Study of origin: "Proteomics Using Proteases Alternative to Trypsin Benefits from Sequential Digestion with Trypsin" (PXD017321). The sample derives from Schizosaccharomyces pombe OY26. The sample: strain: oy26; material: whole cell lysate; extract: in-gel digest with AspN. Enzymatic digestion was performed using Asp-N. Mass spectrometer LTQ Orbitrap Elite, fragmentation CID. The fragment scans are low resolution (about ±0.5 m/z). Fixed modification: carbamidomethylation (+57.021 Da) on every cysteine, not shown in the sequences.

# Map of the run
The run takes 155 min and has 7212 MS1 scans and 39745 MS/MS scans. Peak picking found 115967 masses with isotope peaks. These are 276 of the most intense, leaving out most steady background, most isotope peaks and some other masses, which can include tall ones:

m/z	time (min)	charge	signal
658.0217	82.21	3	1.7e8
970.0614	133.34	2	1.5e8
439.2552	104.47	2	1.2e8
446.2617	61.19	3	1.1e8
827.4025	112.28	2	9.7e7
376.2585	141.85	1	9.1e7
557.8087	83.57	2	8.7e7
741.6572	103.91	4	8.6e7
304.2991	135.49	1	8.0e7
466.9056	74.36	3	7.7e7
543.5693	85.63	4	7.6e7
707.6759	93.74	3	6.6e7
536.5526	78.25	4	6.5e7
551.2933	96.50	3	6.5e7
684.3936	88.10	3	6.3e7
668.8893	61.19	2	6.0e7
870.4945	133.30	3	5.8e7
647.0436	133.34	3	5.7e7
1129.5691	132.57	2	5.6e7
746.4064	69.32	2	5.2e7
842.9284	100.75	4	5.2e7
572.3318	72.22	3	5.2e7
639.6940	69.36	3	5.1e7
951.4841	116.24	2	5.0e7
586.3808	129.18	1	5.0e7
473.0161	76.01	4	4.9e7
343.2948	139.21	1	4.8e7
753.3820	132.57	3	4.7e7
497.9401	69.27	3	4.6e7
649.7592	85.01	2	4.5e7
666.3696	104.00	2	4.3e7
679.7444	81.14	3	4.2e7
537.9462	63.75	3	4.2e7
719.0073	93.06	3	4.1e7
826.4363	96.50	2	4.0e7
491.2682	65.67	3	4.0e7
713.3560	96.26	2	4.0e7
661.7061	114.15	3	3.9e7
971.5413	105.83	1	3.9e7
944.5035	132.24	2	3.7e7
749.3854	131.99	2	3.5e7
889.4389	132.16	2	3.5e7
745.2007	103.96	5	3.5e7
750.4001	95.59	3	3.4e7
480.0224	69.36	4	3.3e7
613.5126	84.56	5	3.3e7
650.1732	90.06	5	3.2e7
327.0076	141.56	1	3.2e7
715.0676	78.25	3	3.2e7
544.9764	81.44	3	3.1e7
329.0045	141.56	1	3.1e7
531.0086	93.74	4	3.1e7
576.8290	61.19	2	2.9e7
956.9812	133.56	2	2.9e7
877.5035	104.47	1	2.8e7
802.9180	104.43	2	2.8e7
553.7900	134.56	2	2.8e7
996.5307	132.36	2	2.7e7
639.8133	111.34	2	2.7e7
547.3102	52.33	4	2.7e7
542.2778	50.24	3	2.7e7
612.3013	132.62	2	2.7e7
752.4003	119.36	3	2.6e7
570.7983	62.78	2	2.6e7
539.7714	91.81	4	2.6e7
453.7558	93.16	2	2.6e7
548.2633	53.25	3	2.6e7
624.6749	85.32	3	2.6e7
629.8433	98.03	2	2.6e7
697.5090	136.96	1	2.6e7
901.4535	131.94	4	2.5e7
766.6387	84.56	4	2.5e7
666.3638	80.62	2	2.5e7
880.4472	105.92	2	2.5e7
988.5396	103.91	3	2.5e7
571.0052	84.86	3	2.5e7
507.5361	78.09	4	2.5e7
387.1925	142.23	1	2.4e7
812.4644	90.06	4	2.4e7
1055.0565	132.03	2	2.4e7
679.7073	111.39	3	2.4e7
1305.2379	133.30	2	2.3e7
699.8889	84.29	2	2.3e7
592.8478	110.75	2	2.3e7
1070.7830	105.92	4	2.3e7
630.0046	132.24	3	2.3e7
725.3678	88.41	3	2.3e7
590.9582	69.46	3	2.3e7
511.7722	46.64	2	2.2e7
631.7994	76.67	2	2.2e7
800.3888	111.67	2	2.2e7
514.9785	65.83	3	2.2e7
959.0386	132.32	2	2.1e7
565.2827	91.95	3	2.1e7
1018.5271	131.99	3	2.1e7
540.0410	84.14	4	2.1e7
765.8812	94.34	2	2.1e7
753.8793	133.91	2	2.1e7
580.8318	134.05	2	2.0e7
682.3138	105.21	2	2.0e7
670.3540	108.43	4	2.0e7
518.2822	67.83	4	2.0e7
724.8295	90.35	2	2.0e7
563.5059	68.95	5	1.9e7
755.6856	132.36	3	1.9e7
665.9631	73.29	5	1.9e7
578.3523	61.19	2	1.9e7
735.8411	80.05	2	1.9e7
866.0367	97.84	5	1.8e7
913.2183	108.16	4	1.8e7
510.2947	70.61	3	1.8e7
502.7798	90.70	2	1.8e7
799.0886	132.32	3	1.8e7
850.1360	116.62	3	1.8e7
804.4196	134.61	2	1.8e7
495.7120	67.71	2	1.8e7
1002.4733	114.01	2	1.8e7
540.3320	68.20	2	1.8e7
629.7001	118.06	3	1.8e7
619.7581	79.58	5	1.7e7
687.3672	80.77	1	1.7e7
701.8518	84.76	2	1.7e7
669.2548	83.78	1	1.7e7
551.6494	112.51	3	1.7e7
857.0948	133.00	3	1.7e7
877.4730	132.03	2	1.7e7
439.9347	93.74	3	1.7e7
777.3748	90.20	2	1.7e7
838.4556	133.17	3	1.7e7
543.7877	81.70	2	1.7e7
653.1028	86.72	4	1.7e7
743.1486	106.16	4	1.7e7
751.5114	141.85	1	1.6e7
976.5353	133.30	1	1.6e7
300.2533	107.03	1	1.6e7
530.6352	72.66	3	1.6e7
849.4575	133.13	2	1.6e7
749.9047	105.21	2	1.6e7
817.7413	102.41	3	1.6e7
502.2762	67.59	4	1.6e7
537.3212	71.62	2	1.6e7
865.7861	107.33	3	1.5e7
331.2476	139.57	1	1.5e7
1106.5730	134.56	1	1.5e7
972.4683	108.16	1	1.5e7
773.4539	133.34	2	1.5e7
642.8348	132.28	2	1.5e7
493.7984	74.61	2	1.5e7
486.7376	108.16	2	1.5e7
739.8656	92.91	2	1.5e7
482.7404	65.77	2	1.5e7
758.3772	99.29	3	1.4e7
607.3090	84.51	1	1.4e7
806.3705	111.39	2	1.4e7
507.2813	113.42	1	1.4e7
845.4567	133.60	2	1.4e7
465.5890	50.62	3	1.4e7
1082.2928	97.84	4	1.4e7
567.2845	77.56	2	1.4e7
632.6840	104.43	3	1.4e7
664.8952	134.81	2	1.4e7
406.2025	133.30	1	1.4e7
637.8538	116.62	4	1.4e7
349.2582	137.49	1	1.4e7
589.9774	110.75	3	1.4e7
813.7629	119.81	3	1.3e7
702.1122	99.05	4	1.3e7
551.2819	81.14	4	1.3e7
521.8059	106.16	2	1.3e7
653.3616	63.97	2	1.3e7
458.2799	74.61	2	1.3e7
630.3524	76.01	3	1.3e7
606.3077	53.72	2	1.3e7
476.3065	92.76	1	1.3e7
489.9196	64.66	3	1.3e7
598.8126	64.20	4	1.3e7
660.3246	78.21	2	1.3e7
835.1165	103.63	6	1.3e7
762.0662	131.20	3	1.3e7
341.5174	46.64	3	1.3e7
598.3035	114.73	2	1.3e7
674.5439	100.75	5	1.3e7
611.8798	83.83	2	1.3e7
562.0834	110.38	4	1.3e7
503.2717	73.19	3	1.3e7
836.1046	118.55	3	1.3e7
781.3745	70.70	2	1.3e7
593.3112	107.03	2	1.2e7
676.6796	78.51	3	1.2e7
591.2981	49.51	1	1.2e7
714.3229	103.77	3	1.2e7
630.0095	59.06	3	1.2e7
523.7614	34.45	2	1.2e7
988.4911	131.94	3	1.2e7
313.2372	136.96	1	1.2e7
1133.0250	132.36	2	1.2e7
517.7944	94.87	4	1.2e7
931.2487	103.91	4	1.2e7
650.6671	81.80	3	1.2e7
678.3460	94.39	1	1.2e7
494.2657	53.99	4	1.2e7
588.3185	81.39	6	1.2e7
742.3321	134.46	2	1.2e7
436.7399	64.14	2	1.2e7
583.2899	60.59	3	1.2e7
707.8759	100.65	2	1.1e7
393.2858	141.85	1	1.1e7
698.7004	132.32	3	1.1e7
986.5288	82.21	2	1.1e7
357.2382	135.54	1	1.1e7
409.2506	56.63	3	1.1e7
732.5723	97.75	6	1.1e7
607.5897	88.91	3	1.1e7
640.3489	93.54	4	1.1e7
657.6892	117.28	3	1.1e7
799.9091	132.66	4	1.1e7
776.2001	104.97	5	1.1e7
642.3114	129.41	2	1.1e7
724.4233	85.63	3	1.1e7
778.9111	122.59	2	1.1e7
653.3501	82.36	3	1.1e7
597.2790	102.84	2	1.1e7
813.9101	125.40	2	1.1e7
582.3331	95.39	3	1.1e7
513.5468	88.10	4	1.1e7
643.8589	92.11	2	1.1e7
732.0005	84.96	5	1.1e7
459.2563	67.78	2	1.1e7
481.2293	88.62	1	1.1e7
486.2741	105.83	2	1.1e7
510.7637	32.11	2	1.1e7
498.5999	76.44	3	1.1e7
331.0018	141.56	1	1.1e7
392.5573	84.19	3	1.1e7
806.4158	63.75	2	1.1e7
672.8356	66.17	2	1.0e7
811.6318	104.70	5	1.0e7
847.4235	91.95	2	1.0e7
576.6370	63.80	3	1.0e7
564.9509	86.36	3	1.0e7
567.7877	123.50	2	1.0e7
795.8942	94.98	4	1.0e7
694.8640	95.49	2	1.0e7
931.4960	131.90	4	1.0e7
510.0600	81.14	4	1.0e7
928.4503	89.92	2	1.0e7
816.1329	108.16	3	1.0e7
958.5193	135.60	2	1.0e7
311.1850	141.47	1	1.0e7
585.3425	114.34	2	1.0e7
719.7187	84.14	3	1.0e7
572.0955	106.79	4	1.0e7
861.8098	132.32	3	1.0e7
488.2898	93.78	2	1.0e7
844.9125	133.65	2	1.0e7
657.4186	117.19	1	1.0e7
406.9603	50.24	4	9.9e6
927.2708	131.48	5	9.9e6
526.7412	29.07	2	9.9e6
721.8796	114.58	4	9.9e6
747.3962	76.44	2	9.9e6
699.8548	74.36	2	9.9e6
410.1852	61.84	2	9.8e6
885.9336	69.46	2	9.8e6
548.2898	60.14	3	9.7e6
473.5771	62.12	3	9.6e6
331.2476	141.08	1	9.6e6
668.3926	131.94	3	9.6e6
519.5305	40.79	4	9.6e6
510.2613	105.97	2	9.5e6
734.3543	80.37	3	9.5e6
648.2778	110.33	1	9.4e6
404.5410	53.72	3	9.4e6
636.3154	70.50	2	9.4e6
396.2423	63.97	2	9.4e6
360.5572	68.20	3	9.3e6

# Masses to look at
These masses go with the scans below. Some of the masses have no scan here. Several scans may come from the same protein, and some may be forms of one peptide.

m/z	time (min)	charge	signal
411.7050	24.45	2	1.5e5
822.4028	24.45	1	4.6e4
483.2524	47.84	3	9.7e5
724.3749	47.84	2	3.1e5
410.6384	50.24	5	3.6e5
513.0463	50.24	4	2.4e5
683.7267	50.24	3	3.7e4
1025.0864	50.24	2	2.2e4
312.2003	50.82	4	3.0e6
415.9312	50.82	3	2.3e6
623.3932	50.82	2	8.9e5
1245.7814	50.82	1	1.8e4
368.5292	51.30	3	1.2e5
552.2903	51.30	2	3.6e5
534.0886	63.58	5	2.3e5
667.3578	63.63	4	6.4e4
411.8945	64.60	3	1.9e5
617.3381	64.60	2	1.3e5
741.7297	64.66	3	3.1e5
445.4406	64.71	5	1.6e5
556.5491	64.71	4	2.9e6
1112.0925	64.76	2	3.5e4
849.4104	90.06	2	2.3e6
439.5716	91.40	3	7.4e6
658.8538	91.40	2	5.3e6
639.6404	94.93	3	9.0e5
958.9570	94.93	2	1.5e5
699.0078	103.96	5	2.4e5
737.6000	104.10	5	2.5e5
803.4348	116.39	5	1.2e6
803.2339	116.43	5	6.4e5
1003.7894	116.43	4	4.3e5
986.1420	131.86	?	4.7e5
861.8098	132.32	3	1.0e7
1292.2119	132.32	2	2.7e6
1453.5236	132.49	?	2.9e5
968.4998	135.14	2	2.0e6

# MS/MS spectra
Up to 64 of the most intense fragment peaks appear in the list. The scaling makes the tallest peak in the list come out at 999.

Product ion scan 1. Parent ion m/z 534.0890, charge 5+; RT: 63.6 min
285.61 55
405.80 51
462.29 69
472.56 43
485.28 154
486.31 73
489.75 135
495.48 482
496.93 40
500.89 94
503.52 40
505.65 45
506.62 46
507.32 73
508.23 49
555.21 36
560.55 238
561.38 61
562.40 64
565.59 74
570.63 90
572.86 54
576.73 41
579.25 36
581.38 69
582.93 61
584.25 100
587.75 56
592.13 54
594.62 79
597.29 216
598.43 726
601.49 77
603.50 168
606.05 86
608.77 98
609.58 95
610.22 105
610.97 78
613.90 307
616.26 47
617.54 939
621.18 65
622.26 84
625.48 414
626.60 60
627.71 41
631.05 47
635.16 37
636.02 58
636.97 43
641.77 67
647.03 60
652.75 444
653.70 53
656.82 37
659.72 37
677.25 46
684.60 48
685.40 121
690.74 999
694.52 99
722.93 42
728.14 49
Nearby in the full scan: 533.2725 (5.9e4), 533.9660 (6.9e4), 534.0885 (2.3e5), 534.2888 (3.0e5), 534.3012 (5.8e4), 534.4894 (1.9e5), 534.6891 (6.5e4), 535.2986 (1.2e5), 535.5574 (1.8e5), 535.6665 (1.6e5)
Ranking:
  DNRVINYLARTYNRKNNVDVTK | 90%
Protein: Endoplasmic reticulum chaperone BiP (bip1, P36604)
Fragment matches:
462.29 → y4
560.55 → y14+++
652.75 → y16+++
690.74 → y17+++
485.28 → b4
598.43 → b5
584.25 → b14+++

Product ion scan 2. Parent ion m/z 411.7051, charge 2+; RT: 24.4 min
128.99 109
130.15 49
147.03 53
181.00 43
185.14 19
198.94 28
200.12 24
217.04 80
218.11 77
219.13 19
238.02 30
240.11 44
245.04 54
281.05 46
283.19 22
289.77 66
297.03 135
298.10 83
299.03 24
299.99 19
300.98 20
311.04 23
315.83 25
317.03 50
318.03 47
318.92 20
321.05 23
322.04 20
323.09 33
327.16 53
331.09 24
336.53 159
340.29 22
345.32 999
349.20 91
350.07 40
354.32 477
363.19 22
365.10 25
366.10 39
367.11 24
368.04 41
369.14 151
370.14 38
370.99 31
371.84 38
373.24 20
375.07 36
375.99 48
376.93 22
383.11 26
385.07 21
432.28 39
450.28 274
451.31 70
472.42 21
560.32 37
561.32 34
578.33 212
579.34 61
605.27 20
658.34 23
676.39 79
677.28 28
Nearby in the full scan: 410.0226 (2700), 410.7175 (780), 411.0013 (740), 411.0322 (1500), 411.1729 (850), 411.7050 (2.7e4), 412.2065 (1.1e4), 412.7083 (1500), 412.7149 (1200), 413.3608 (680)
Ranking:
  DEKTMAK | 99%
Protein: Endoplasmic reticulum chaperone BiP (bip1, P36604)
Fragment matches:
147.03 → y1
218.11 → y2
349.20 → y3
450.28 → y4
578.33 → y5
354.32 → y6++
245.04 → b2
373.24 → b3
605.27 → b5
676.39 → b6
432.28 → y4-H2O
560.32 → y5-H2O
658.34 → b6-H2O
217.04 → a2
345.32 → a3 or y6-H2O++
451.31 → y4 M+1
579.34 → y5 M+1
677.28 → b6 M+1

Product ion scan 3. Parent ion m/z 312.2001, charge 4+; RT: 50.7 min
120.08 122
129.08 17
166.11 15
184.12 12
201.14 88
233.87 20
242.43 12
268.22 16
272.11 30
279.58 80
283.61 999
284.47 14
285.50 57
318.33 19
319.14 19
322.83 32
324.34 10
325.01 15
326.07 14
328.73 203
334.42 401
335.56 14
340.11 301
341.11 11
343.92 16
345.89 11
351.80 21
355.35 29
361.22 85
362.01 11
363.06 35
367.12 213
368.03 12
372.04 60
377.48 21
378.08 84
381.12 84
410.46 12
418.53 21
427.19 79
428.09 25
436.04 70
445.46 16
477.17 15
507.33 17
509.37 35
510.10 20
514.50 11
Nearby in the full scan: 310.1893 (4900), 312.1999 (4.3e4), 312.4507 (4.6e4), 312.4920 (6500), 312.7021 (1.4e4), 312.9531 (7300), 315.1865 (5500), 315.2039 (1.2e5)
Ranking:
  DIKRLIGRKF | 99%
Protein: Endoplasmic reticulum chaperone BiP (bip1, P36604)
Fragment matches:
367.12 → y6++
509.37 → y8++
201.14 → a2
340.11 → y8+++ or b3-NH3
361.22 → b6-H2O++ or b9+++
120.08 → immonium F

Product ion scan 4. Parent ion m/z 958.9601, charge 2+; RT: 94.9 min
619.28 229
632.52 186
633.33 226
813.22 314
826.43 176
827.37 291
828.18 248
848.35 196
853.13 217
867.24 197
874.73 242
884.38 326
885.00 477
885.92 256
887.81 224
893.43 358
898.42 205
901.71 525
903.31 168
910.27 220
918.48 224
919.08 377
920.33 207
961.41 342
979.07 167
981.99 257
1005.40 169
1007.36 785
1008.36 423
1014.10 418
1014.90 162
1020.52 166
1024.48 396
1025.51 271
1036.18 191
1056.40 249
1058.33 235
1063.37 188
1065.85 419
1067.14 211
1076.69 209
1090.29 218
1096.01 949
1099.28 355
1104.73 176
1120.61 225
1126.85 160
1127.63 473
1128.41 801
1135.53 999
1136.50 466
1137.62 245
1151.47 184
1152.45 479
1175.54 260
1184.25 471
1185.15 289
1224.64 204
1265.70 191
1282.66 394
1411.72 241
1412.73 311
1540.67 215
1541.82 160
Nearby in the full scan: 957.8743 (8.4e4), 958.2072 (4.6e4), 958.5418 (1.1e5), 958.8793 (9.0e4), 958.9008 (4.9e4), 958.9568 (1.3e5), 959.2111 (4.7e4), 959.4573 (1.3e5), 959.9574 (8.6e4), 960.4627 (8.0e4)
Ranking:
  DFSETLSRAKFEEINM | 99%
Protein: Endoplasmic reticulum chaperone BiP (bip1, P36604)
Fragment matches:
910.27 → y7
1224.64 → y10
901.71 → y15++
1007.36 → b9
1135.53 → b10
1282.66 → b11
1411.72 → b12
1540.67 → b13
884.38 → b15++
918.48 → b8-H2O
1008.36 → b9 M+1
1136.50 → b10 M+1
1541.82 → b13 M+1

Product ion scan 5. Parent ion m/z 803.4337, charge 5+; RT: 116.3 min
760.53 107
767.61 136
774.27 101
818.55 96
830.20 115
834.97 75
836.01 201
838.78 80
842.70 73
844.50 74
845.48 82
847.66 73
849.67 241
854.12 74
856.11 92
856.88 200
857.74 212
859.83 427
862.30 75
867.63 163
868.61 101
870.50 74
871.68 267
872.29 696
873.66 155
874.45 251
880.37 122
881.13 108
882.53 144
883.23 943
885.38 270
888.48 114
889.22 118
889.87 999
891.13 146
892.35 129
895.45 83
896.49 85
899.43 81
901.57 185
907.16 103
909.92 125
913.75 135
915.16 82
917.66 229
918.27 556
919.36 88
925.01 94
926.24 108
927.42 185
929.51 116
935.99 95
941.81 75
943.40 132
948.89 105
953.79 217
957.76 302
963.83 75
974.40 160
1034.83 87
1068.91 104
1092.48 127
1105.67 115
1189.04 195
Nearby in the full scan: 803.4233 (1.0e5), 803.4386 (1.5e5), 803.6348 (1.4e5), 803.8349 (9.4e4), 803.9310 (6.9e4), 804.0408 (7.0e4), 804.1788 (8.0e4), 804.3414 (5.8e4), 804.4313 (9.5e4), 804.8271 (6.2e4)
Ranking:
  DAGTIAGLNVIRIVNEPTAAAIAYGLDKTDTEKHIVVY at M+1 | 75%
Protein: Endoplasmic reticulum chaperone BiP (bip1, P36604), if the peptide is right
Fragment matches:
918.27 → b18++
953.79 → b19++
870.50 → y7-NH3

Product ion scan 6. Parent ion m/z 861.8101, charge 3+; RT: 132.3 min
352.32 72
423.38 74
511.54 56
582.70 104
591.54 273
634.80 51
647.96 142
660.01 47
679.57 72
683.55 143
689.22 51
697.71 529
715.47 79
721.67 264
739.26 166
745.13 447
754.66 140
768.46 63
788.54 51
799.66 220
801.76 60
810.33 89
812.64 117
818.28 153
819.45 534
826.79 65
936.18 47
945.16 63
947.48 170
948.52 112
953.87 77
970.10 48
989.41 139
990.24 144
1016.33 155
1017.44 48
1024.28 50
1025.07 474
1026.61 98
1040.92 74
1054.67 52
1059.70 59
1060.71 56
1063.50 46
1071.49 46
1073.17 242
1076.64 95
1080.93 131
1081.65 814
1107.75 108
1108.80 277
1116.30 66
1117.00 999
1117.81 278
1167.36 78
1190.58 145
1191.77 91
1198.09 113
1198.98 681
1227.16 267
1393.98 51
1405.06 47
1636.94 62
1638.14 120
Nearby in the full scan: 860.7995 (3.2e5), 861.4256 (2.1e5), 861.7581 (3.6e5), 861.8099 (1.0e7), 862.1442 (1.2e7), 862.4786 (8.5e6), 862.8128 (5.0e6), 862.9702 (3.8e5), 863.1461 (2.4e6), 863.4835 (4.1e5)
Ranking:
  DAGTIAGLNVIRIVNEPTAAAIAYGL | 99%
Protein: Endoplasmic reticulum chaperone BiP (bip1, P36604)
Fragment matches:
352.32 → y3
423.38 → y4
947.48 → y10
1076.64 → y11
1190.58 → y12
1063.50 → y21++
1198.98 → y24++
591.54 → b12++
647.96 → b13++
1393.98 → b14
697.71 → b14++
754.66 → b15++
1636.94 → b16
819.45 → b16++
953.87 → b19++
989.41 → b20++
1080.93 → b22++
1117.00 → b23++
1198.09 → b24++
1227.16 → b25++
1054.67 → y21-H2O++
1107.75 → b23-H2O++
810.33 → b16-H2O++ or b16-NH3++
948.52 → y10 M+1
1191.77 → y12 M+1

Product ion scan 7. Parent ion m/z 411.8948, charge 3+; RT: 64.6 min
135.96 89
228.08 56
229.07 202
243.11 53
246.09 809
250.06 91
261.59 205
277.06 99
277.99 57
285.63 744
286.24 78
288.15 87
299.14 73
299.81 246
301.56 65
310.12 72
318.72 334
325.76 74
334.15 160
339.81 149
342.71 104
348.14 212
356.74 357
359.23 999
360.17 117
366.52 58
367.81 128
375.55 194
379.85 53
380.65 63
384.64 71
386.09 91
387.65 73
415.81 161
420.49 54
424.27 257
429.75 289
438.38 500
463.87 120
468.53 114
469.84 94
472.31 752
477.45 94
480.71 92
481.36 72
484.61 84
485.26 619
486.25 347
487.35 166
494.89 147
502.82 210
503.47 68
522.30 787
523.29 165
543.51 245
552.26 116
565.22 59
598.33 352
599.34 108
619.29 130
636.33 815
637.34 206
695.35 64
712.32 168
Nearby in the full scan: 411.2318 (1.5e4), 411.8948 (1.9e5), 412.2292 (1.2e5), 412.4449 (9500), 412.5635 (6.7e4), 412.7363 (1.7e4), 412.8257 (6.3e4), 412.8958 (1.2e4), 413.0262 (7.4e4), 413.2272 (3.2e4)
Ranking:
  DNRVINYLAR | 99%
Protein: Endoplasmic reticulum chaperone BiP (bip1, P36604)
Fragment matches:
246.09 → y2
359.23 → y3
522.30 → y4
636.33 → y5
318.72 → y5++
375.55 → y6++
502.82 → y8++
386.09 → b3
485.26 → b4
243.11 → b4++
598.33 → b5
299.81 → b5++
712.32 → b6
356.74 → b6++
438.38 → b7++
494.89 → b8++
228.08 → y2-H2O
229.07 → y2-NH3
619.29 → y5-NH3
695.35 → b6-NH3
135.96 → immonium Y
360.17 → y3 M+1
523.29 → y4 M+1
599.34 → b5 M+1
637.34 → y5 M+1

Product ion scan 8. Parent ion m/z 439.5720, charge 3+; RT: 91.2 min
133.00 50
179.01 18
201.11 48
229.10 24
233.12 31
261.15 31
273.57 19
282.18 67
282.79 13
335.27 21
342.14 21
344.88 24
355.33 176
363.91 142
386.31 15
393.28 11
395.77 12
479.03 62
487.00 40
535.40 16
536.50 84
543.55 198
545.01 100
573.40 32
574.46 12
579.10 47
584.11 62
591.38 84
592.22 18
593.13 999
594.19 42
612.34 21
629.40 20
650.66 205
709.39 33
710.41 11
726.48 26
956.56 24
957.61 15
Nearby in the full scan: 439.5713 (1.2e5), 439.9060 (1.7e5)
Ranking:
  DIKSFPFHIVN | 99%
Protein: Endoplasmic reticulum chaperone BiP (bip1, P36604)
Fragment matches:
133.00 → y1
629.40 → y5
726.48 → y6
363.91 → y6++
545.01 → y9++
229.10 → b2
591.38 → b5
344.88 → b6++
487.00 → b8++
543.55 → b9++
593.13 → b10++
612.34 → y5-NH3
709.39 → y6-NH3
355.33 → y6-NH3++
573.40 → b5-H2O
201.11 → a2
574.46 → b5-H2O M+1
592.22 → b5 M+1
710.41 → y6-NH3 M+1

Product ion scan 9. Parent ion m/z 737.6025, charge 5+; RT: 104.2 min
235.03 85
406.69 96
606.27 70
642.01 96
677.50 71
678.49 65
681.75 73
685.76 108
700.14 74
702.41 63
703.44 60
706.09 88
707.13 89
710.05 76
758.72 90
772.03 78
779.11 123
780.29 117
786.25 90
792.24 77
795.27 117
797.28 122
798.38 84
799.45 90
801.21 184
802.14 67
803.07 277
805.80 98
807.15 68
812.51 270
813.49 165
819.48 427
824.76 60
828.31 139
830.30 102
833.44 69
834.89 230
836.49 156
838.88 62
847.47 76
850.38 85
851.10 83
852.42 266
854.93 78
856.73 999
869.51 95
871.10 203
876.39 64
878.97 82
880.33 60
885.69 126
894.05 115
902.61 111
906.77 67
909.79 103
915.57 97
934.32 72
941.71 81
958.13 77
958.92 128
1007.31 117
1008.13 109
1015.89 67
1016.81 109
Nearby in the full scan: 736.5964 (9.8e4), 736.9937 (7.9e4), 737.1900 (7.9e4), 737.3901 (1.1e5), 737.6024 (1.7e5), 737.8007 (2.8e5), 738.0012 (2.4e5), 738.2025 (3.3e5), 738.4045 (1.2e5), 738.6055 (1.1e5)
Ranking:
  DFSETLSRAKFEEINMDLFKKTLKPVEQVLK | 90%
Protein: Endoplasmic reticulum chaperone BiP (bip1, P36604)
Fragment matches:
812.51 → y7
406.69 → y7++
958.92 → y16++
235.03 → a2
642.01 → b11++ or y11++
758.72 → y19+++ or b19+++
813.49 → y7 M+1

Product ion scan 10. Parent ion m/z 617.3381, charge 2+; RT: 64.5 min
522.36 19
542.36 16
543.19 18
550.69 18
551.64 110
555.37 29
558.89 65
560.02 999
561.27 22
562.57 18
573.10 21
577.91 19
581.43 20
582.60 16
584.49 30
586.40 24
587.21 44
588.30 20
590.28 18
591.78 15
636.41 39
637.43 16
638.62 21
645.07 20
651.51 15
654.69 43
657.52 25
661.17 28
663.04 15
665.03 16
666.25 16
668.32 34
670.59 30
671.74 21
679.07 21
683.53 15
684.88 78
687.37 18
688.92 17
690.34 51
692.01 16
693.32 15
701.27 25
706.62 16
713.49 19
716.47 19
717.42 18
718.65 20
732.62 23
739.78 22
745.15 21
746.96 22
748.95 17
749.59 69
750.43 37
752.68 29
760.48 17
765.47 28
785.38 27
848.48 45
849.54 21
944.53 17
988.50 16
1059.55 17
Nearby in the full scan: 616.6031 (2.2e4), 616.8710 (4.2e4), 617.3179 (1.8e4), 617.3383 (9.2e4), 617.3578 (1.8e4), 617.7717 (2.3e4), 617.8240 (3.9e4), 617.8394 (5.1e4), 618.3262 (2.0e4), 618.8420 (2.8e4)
Ranking:
  DNRVINYLAR | 99%
Protein: Endoplasmic reticulum chaperone BiP (bip1, P36604)
Fragment matches:
636.41 → y5
749.59 → y6
848.48 → y7
560.02 → y9++
551.64 → y9-NH3++
637.43 → y5 M+1
750.43 → y6 M+1
849.54 → y7 M+1

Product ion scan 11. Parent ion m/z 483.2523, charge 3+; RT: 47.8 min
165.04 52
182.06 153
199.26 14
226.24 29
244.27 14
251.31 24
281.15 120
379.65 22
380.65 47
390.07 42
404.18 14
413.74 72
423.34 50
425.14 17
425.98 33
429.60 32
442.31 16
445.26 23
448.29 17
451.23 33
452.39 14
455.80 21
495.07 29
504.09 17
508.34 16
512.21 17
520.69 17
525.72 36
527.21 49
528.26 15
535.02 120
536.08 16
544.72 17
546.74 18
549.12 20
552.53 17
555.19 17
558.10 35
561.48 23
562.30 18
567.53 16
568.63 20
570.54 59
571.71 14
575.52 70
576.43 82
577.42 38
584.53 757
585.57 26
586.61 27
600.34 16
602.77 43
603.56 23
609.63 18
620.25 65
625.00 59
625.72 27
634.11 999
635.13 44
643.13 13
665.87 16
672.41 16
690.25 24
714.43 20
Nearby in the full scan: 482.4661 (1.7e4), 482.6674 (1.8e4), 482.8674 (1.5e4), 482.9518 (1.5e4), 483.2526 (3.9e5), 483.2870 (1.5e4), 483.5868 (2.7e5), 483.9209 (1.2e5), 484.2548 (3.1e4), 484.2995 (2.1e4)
Ranking:
  DKTDTEKHIVVY | 99%
Protein: Endoplasmic reticulum chaperone BiP (bip1, P36604)
Fragment matches:
182.06 → y1
281.15 → y2
690.25 → b6
535.02 → b9++
584.53 → b10++
634.11 → b11++

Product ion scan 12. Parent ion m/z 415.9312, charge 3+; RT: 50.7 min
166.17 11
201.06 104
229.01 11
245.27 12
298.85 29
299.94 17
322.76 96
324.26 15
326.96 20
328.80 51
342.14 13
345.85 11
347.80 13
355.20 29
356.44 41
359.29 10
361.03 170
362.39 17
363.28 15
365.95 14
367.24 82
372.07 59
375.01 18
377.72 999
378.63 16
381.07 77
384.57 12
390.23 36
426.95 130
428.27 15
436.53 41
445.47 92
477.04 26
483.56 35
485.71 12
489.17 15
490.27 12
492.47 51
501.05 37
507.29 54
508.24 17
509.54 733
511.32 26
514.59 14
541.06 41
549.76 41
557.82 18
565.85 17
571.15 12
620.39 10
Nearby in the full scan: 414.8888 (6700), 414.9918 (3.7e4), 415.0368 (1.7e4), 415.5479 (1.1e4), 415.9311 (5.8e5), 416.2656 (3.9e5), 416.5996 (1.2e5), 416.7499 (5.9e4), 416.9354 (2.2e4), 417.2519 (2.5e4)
Ranking:
  DIKRLIGRKF | 99%
Protein: Endoplasmic reticulum chaperone BiP (bip1, P36604)
Fragment matches:
507.29 → y4
367.24 → y6++
445.47 → y7++
509.54 → y8++
377.72 → y9+++
477.04 → b8++
541.06 → b9++
201.06 → a2
361.03 → b9+++ or b6-H2O++
508.24 → y4 M+1

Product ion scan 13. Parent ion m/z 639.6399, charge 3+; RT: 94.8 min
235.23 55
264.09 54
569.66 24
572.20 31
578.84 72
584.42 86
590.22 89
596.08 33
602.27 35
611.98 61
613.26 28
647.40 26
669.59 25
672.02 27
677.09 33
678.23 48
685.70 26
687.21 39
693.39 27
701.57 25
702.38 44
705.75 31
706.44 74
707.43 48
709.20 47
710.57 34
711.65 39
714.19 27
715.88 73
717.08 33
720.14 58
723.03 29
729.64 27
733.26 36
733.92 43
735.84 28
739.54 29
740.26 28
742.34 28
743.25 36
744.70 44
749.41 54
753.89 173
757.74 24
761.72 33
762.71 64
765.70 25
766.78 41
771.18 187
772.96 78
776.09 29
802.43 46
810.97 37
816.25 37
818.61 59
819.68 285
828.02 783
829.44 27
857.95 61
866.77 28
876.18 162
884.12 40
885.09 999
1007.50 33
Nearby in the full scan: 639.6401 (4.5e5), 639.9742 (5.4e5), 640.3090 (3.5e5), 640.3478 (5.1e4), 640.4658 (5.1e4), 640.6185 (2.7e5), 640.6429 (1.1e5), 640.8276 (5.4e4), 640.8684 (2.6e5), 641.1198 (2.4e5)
Ranking:
  DFSETLSRAKFEEINM | 99%
Protein: Endoplasmic reticulum chaperone BiP (bip1, P36604)
Fragment matches:
264.09 → y2
828.02 → y14++
693.39 → b6
1007.50 → b9
771.18 → b13++
590.22 → b15+++
584.42 → b15-NH3+++ or b15-H2O+++

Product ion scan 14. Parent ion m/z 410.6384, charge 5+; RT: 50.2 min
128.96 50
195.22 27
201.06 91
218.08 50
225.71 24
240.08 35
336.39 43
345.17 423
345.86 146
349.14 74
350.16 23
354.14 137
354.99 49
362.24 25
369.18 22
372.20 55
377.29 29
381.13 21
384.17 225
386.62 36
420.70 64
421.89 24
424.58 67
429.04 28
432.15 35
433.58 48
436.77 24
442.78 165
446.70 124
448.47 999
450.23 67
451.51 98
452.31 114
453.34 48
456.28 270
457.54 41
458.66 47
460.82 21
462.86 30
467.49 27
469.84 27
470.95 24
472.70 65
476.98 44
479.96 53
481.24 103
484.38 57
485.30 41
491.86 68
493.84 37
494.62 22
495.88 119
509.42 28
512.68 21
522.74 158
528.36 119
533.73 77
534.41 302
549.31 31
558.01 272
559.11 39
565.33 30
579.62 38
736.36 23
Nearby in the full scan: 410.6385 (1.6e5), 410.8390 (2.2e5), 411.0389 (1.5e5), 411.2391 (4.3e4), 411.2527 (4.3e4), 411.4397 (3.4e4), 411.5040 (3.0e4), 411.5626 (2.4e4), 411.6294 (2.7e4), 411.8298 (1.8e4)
Compared with scan 2, the neutral mass is about 1226.76 Da heavier. Shared peaks include that scan's y2, y3, y4 and y6++.
Ranking:
  DIKRLIGRKFDEKTMAK | 99%
Protein: Endoplasmic reticulum chaperone BiP (bip1, P36604)
Fragment matches:
218.08 → y2
349.14 → y3
450.23 → y4
354.14 → y6++
448.47 → b11+++
534.41 → b13+++
201.06 → a2 or y2-NH3
350.16 → y3 M+1

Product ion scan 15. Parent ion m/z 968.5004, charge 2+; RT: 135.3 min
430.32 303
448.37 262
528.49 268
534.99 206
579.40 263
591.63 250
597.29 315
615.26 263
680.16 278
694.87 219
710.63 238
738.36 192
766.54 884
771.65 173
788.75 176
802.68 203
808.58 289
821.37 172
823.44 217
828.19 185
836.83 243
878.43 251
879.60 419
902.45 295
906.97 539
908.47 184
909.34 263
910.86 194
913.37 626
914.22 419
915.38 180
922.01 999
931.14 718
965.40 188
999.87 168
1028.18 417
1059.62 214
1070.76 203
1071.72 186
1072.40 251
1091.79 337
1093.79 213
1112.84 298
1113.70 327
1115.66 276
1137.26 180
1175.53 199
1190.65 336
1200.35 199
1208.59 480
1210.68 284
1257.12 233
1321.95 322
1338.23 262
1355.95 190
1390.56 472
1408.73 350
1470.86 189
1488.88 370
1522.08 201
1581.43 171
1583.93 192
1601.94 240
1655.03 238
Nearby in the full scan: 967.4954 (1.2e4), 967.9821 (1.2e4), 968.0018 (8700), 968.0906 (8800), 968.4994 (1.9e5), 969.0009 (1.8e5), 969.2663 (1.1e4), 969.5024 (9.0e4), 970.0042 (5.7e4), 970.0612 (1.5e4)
Ranking:
  DVSLLSIDNGVFEVLATSG | 99%
Protein: Endoplasmic reticulum chaperone BiP (bip1, P36604)
Fragment matches:
448.37 → y5
823.44 → y8
1093.79 → y11
1208.59 → y12
1321.95 → y13
1408.73 → y14
1522.08 → y15
528.49 → b5
615.26 → b6
1113.70 → b11
1488.88 → b14
1601.94 → b15
597.29 → b6-H2O
710.63 → b7-H2O
1470.86 → b14-H2O
1583.93 → b15-H2O
1655.03 → b16-H2O

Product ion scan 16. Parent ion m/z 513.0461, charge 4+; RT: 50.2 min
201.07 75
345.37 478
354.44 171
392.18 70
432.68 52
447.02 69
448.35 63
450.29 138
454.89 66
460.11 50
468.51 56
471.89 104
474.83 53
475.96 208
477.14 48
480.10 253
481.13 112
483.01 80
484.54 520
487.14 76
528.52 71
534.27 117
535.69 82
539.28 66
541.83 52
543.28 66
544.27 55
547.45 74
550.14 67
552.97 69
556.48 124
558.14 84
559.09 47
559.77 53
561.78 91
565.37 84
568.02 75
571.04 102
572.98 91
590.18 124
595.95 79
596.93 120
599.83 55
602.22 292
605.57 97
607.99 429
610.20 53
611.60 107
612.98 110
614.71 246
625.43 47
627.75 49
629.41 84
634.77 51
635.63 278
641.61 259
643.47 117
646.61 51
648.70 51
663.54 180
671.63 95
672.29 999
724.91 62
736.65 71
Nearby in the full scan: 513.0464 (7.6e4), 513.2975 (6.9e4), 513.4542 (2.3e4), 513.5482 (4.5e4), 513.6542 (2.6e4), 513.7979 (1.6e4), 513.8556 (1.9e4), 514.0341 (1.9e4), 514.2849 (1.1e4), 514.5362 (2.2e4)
Same neutral mass as scan 14, in a different charge state and at about the same time. Shared peaks include that scan's b13+++, y4 and y6++.
Ranking:
  DIKRLIGRKFDEKTMAK | 99%
Protein: Endoplasmic reticulum chaperone BiP (bip1, P36604)
Fragment matches:
450.29 → y4
354.44 → y6++
607.99 → y15+++
614.71 → b10++
672.29 → b11++
534.27 → b13+++
611.60 → b15+++
605.57 → b10-H2O++ or b15-H2O+++

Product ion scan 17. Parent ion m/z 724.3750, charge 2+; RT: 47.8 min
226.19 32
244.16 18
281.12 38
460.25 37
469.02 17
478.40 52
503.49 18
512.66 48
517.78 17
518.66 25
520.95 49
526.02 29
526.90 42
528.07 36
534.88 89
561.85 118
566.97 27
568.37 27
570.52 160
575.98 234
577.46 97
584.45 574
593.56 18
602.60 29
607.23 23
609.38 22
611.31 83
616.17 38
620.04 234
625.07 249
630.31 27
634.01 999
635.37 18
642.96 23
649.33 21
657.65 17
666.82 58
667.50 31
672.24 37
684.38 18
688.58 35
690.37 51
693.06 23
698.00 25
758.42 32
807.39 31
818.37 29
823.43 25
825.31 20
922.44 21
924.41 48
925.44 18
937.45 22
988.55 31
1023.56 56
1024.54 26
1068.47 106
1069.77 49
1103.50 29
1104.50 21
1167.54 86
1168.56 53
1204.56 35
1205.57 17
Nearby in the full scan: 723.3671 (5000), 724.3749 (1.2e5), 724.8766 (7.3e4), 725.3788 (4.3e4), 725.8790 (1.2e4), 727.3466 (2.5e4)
The same neutral mass as scan 11, at another charge and at about the same time. The peaks in common include that scan's b6, b9++, b10++, b11++ and y2.
Ranking:
  DKTDTEKHIVVY | 99%
Protein: Endoplasmic reticulum chaperone BiP (bip1, P36604)
Fragment matches:
281.12 → y2
630.31 → y5
758.42 → y6
988.55 → y8
1103.50 → y9
1204.56 → y10
666.82 → y11++
244.16 → b2
460.25 → b4
690.37 → b6
818.37 → b7
1068.47 → b9
534.88 → b9++
1167.54 → b10
584.45 → b10++
634.01 → b11++
226.19 → b2-H2O
672.24 → b6-H2O
937.45 → b8-H2O
1104.50 → y9 M+1
1168.56 → b10 M+1
1205.57 → y10 M+1

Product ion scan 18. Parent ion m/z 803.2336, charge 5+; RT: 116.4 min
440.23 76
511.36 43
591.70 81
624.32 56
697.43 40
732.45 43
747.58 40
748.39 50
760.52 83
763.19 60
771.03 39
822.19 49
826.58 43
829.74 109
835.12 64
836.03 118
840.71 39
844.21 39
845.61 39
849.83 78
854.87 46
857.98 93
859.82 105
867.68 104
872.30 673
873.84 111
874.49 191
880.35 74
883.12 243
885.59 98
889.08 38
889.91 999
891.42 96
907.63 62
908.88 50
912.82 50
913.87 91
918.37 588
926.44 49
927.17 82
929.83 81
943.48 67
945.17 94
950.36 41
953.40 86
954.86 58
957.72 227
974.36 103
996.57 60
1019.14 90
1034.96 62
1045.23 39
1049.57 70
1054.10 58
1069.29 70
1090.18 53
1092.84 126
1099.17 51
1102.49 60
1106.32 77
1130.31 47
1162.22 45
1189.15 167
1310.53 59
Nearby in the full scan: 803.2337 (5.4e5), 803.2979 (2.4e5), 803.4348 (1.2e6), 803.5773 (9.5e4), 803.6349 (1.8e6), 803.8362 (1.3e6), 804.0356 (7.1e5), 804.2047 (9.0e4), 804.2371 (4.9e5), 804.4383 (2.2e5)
Ranking:
  DAGTIAGLNVIRIVNEPTAAAIAYGLDKTDTEKHIVVY | 90%
Protein: Endoplasmic reticulum chaperone BiP (bip1, P36604)
Fragment matches:
1054.10 → y19++
760.52 → y21+++
836.03 → y23+++
873.84 → y24+++
591.70 → b12++
867.68 → b17++
918.37 → b18++
953.40 → b19++
440.23 → b5-H2O

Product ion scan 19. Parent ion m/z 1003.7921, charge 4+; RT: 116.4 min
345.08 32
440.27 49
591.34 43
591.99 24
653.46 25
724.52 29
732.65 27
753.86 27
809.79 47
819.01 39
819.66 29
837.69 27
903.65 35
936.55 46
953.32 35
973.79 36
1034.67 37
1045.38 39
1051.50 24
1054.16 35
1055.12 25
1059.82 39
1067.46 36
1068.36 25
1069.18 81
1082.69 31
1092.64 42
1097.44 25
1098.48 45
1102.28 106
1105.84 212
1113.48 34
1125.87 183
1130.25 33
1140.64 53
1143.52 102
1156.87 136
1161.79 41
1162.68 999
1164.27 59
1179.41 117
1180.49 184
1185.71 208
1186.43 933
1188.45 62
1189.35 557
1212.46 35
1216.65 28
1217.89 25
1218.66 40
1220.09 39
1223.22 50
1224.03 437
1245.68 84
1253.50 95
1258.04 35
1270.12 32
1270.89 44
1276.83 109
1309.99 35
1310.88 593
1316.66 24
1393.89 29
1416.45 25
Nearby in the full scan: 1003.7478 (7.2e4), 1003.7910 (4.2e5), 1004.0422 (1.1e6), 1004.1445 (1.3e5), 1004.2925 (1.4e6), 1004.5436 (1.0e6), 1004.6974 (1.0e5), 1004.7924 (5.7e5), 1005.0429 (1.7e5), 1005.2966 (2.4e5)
Compared with scan 6, the neutral mass is about 1428.73 Da heavier. The peaks in common include scan 6's b12++, b14 and b16++.
Ranking:
  DAGTIAGLNVIRIVNEPTAAAIAYGLDKTDTEKHIVVY | 90%
Protein: Endoplasmic reticulum chaperone BiP (bip1, P36604)
Fragment matches:
1054.16 → y19++
1253.50 → y23++
1416.45 → y26++
1185.71 → y33+++
345.08 → b4
591.34 → b12++
1393.89 → b14
819.01 → b16++
440.27 → b5-H2O
1276.83 → b13-H2O

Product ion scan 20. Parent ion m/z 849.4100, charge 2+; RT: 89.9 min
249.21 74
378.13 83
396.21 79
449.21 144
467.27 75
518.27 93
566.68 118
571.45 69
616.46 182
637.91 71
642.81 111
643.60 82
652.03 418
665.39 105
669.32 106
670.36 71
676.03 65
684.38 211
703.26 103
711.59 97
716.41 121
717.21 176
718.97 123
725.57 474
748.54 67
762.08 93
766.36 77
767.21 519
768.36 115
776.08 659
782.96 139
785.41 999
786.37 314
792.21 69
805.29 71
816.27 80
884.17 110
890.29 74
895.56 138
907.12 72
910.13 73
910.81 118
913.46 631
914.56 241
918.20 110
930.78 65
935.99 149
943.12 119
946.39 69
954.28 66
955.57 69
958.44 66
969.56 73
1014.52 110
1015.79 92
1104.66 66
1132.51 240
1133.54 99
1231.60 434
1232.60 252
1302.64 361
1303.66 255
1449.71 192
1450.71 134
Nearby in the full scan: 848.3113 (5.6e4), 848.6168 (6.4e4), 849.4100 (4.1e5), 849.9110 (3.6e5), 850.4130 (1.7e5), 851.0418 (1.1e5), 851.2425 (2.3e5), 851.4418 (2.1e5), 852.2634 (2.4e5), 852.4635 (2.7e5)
Ranking:
  DQGNRITPSYVAFTE | 99%
Protein: Endoplasmic reticulum chaperone BiP (bip1, P36604)
Fragment matches:
249.21 → y2
396.21 → y3
467.27 → y4
816.27 → y7
913.46 → y8
1014.52 → y9
571.45 → b5
684.38 → b6
785.41 → b7
969.56 → b9
1132.51 → b10
1231.60 → b11
616.46 → b11++
1302.64 → b12
652.03 → b12++
1449.71 → b13
725.57 → b13++
776.08 → b14++
378.13 → y3-H2O
449.21 → y4-H2O
718.97 → y13-H2O++
782.96 → y14-H2O++
642.81 → y11++ or b12-H2O++
786.37 → b7 M+1
914.56 → y8 M+1
1133.54 → b10 M+1
1232.60 → b11 M+1
1303.66 → b12 M+1
1450.71 → b13 M+1

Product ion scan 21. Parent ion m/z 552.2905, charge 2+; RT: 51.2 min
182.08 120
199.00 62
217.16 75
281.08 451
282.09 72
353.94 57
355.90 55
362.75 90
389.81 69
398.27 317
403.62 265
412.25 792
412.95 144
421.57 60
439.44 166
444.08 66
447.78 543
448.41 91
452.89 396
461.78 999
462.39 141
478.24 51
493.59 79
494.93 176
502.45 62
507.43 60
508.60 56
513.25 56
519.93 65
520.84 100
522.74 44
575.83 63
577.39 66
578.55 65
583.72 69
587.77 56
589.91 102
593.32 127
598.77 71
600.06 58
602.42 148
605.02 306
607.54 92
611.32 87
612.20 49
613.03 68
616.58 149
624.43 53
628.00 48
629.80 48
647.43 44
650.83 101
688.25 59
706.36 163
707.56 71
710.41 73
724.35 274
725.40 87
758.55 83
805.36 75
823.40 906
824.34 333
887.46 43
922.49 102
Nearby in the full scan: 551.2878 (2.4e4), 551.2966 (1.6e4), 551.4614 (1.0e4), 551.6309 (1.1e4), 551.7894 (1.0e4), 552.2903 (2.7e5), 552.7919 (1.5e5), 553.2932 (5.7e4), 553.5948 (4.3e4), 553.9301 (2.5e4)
Relative to scan 11, this peptide measures about 344.17 Da lighter. Recurring here: scan 11's y1 and y2. Moved by the same mass, divided by the ion's charge: scan 11's b9++ to 362.75 (b6++ here), b10++ to 412.25 (b7++ here), b11++ to 461.78 (b8++ here).
Ranking:
  DTEKHIVVY | 99%
Protein: Endoplasmic reticulum chaperone BiP (bip1, P36604)
Fragment matches:
182.08 → y1
281.08 → y2
758.55 → y6
887.46 → y7
494.93 → y8++
217.16 → b2
611.32 → b5
724.35 → b6
362.75 → b6++
823.40 → b7
412.25 → b7++
922.49 → b8
461.78 → b8++
199.00 → b2-H2O
593.32 → b5-H2O
706.36 → b6-H2O
805.36 → b7-H2O
707.56 → b6-H2O M+1
725.40 → b6 M+1
824.34 → b7 M+1

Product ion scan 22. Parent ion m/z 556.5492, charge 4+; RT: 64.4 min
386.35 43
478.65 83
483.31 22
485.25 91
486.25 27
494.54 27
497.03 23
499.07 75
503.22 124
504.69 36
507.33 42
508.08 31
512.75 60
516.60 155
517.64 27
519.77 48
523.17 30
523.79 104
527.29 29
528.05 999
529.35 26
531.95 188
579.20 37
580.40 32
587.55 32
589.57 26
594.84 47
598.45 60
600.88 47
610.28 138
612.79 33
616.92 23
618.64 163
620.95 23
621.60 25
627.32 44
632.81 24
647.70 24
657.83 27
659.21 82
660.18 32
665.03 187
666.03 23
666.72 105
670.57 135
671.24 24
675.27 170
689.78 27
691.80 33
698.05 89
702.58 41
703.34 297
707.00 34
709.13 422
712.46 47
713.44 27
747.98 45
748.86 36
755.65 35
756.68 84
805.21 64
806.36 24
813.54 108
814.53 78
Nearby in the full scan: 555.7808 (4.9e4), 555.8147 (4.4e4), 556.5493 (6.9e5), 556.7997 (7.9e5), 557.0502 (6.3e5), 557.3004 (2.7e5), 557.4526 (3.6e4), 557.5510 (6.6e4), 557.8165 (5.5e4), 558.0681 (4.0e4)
Against scan 7, the neutral mass is about 989.51 Da heavier. Shared peaks include scan 7's b4, b5 and b6. Moved by the same mass, divided by the ion's charge: scan 7's y5++ to 813.54 (y13++ here).
Ranking:
  DNRVINYLARTYNRKNNV | 99%
Protein: Endoplasmic reticulum chaperone BiP (bip1, P36604)
Fragment matches:
618.64 → y10++
675.27 → y11++
756.68 → y12++
813.54 → y13++
485.25 → b4
598.45 → b5
712.46 → b6
665.03 → b16+++
486.25 → b4 M+1
713.44 → b6 M+1

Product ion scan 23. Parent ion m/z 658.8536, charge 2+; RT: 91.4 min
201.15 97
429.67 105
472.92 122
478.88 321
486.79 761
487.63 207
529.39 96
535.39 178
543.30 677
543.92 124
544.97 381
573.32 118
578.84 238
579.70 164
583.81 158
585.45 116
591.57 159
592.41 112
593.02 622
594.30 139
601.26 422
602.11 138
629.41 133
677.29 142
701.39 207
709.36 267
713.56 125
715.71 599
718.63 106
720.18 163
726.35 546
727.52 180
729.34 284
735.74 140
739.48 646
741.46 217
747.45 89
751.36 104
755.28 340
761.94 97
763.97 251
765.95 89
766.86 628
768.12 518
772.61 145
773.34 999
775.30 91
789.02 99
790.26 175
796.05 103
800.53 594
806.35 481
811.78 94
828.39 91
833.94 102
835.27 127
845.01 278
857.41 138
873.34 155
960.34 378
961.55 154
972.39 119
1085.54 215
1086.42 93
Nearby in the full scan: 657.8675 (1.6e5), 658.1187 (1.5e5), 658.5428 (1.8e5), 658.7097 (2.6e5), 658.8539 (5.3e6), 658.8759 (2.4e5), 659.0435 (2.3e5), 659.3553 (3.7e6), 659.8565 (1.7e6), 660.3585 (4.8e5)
The same neutral mass as scan 8, at another charge and at about the same time. The peaks in common include that scan's b8++, b9++, b10++, y5, y6 and y9++.
Ranking:
  DIKSFPFHIVN | 99%
Protein: Endoplasmic reticulum chaperone BiP (bip1, P36604)
Fragment matches:
629.41 → y5
726.35 → y6
873.34 → y7
960.34 → y8
544.97 → y9++
601.26 → y10++
835.27 → b7
972.39 → b8
486.79 → b8++
1085.54 → b9
543.30 → b9++
593.02 → b10++
709.36 → y6-NH3
573.32 → b5-H2O
201.15 → a2
727.52 → y6 M+1
1086.42 → b9 M+1

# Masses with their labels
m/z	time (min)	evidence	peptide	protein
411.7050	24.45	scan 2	DEKTMAK	bip1
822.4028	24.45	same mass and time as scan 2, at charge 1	DEKTMAK	bip1
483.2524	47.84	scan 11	DKTDTEKHIVVY	bip1
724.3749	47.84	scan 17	DKTDTEKHIVVY	bip1
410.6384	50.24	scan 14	DIKRLIGRKFDEKTMAK	bip1
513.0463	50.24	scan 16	DIKRLIGRKFDEKTMAK	bip1
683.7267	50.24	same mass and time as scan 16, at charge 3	DIKRLIGRKFDEKTMAK	bip1
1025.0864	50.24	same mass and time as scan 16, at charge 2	DIKRLIGRKFDEKTMAK	bip1
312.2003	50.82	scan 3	DIKRLIGRKF	bip1
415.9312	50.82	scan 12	DIKRLIGRKF	bip1
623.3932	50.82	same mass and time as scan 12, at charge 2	DIKRLIGRKF	bip1
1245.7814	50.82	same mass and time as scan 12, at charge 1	DIKRLIGRKF	bip1
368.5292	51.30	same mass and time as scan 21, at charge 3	DTEKHIVVY	bip1
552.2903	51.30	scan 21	DTEKHIVVY	bip1
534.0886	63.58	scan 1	DNRVINYLARTYNRKNNVDVTK	bip1
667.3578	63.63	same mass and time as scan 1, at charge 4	DNRVINYLARTYNRKNNVDVTK	bip1
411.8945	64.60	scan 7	DNRVINYLAR	bip1
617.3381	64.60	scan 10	DNRVINYLAR	bip1
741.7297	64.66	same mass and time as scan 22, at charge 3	DNRVINYLARTYNRKNNV	bip1
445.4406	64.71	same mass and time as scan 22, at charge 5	DNRVINYLARTYNRKNNV	bip1
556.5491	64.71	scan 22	DNRVINYLARTYNRKNNV	bip1
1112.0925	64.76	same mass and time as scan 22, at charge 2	DNRVINYLARTYNRKNNV	bip1
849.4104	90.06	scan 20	DQGNRITPSYVAFTE	bip1
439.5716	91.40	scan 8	DIKSFPFHIVN	bip1
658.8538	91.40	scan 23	DIKSFPFHIVN	bip1
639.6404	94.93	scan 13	DFSETLSRAKFEEINM	bip1
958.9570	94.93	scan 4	DFSETLSRAKFEEINM	bip1
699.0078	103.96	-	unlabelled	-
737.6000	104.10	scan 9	DFSETLSRAKFEEINMDLFKKTLKPVEQVLK	bip1
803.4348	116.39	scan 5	DAGTIAGLNVIRIVNEPTAAAIAYGLDKTDTEKHIVVY at M+1 (uncertain)	bip1, if the peptide is right
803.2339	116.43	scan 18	DAGTIAGLNVIRIVNEPTAAAIAYGLDKTDTEKHIVVY	bip1
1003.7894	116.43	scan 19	DAGTIAGLNVIRIVNEPTAAAIAYGLDKTDTEKHIVVY	bip1
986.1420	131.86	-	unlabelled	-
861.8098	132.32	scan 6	DAGTIAGLNVIRIVNEPTAAAIAYGL	bip1
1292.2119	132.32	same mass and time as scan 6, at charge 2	DAGTIAGLNVIRIVNEPTAAAIAYGL	bip1
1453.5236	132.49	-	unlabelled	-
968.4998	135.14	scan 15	DVSLLSIDNGVFEVLATSG	bip1

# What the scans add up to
- Scans 1, 2, 3, 4, 6, 7, 8, 9, 10, 11, 12, 13, 14, 15, 16, 17, 18, 19, 20, 21, 22 and 23: 15 peptides of Endoplasmic reticulum chaperone BiP (bip1, P36604). These scans cover residues 63-77, 100-127, 191-228, 236-254, 264-285 and 322-352 of its 663 residues. Scan 5 may belong here too.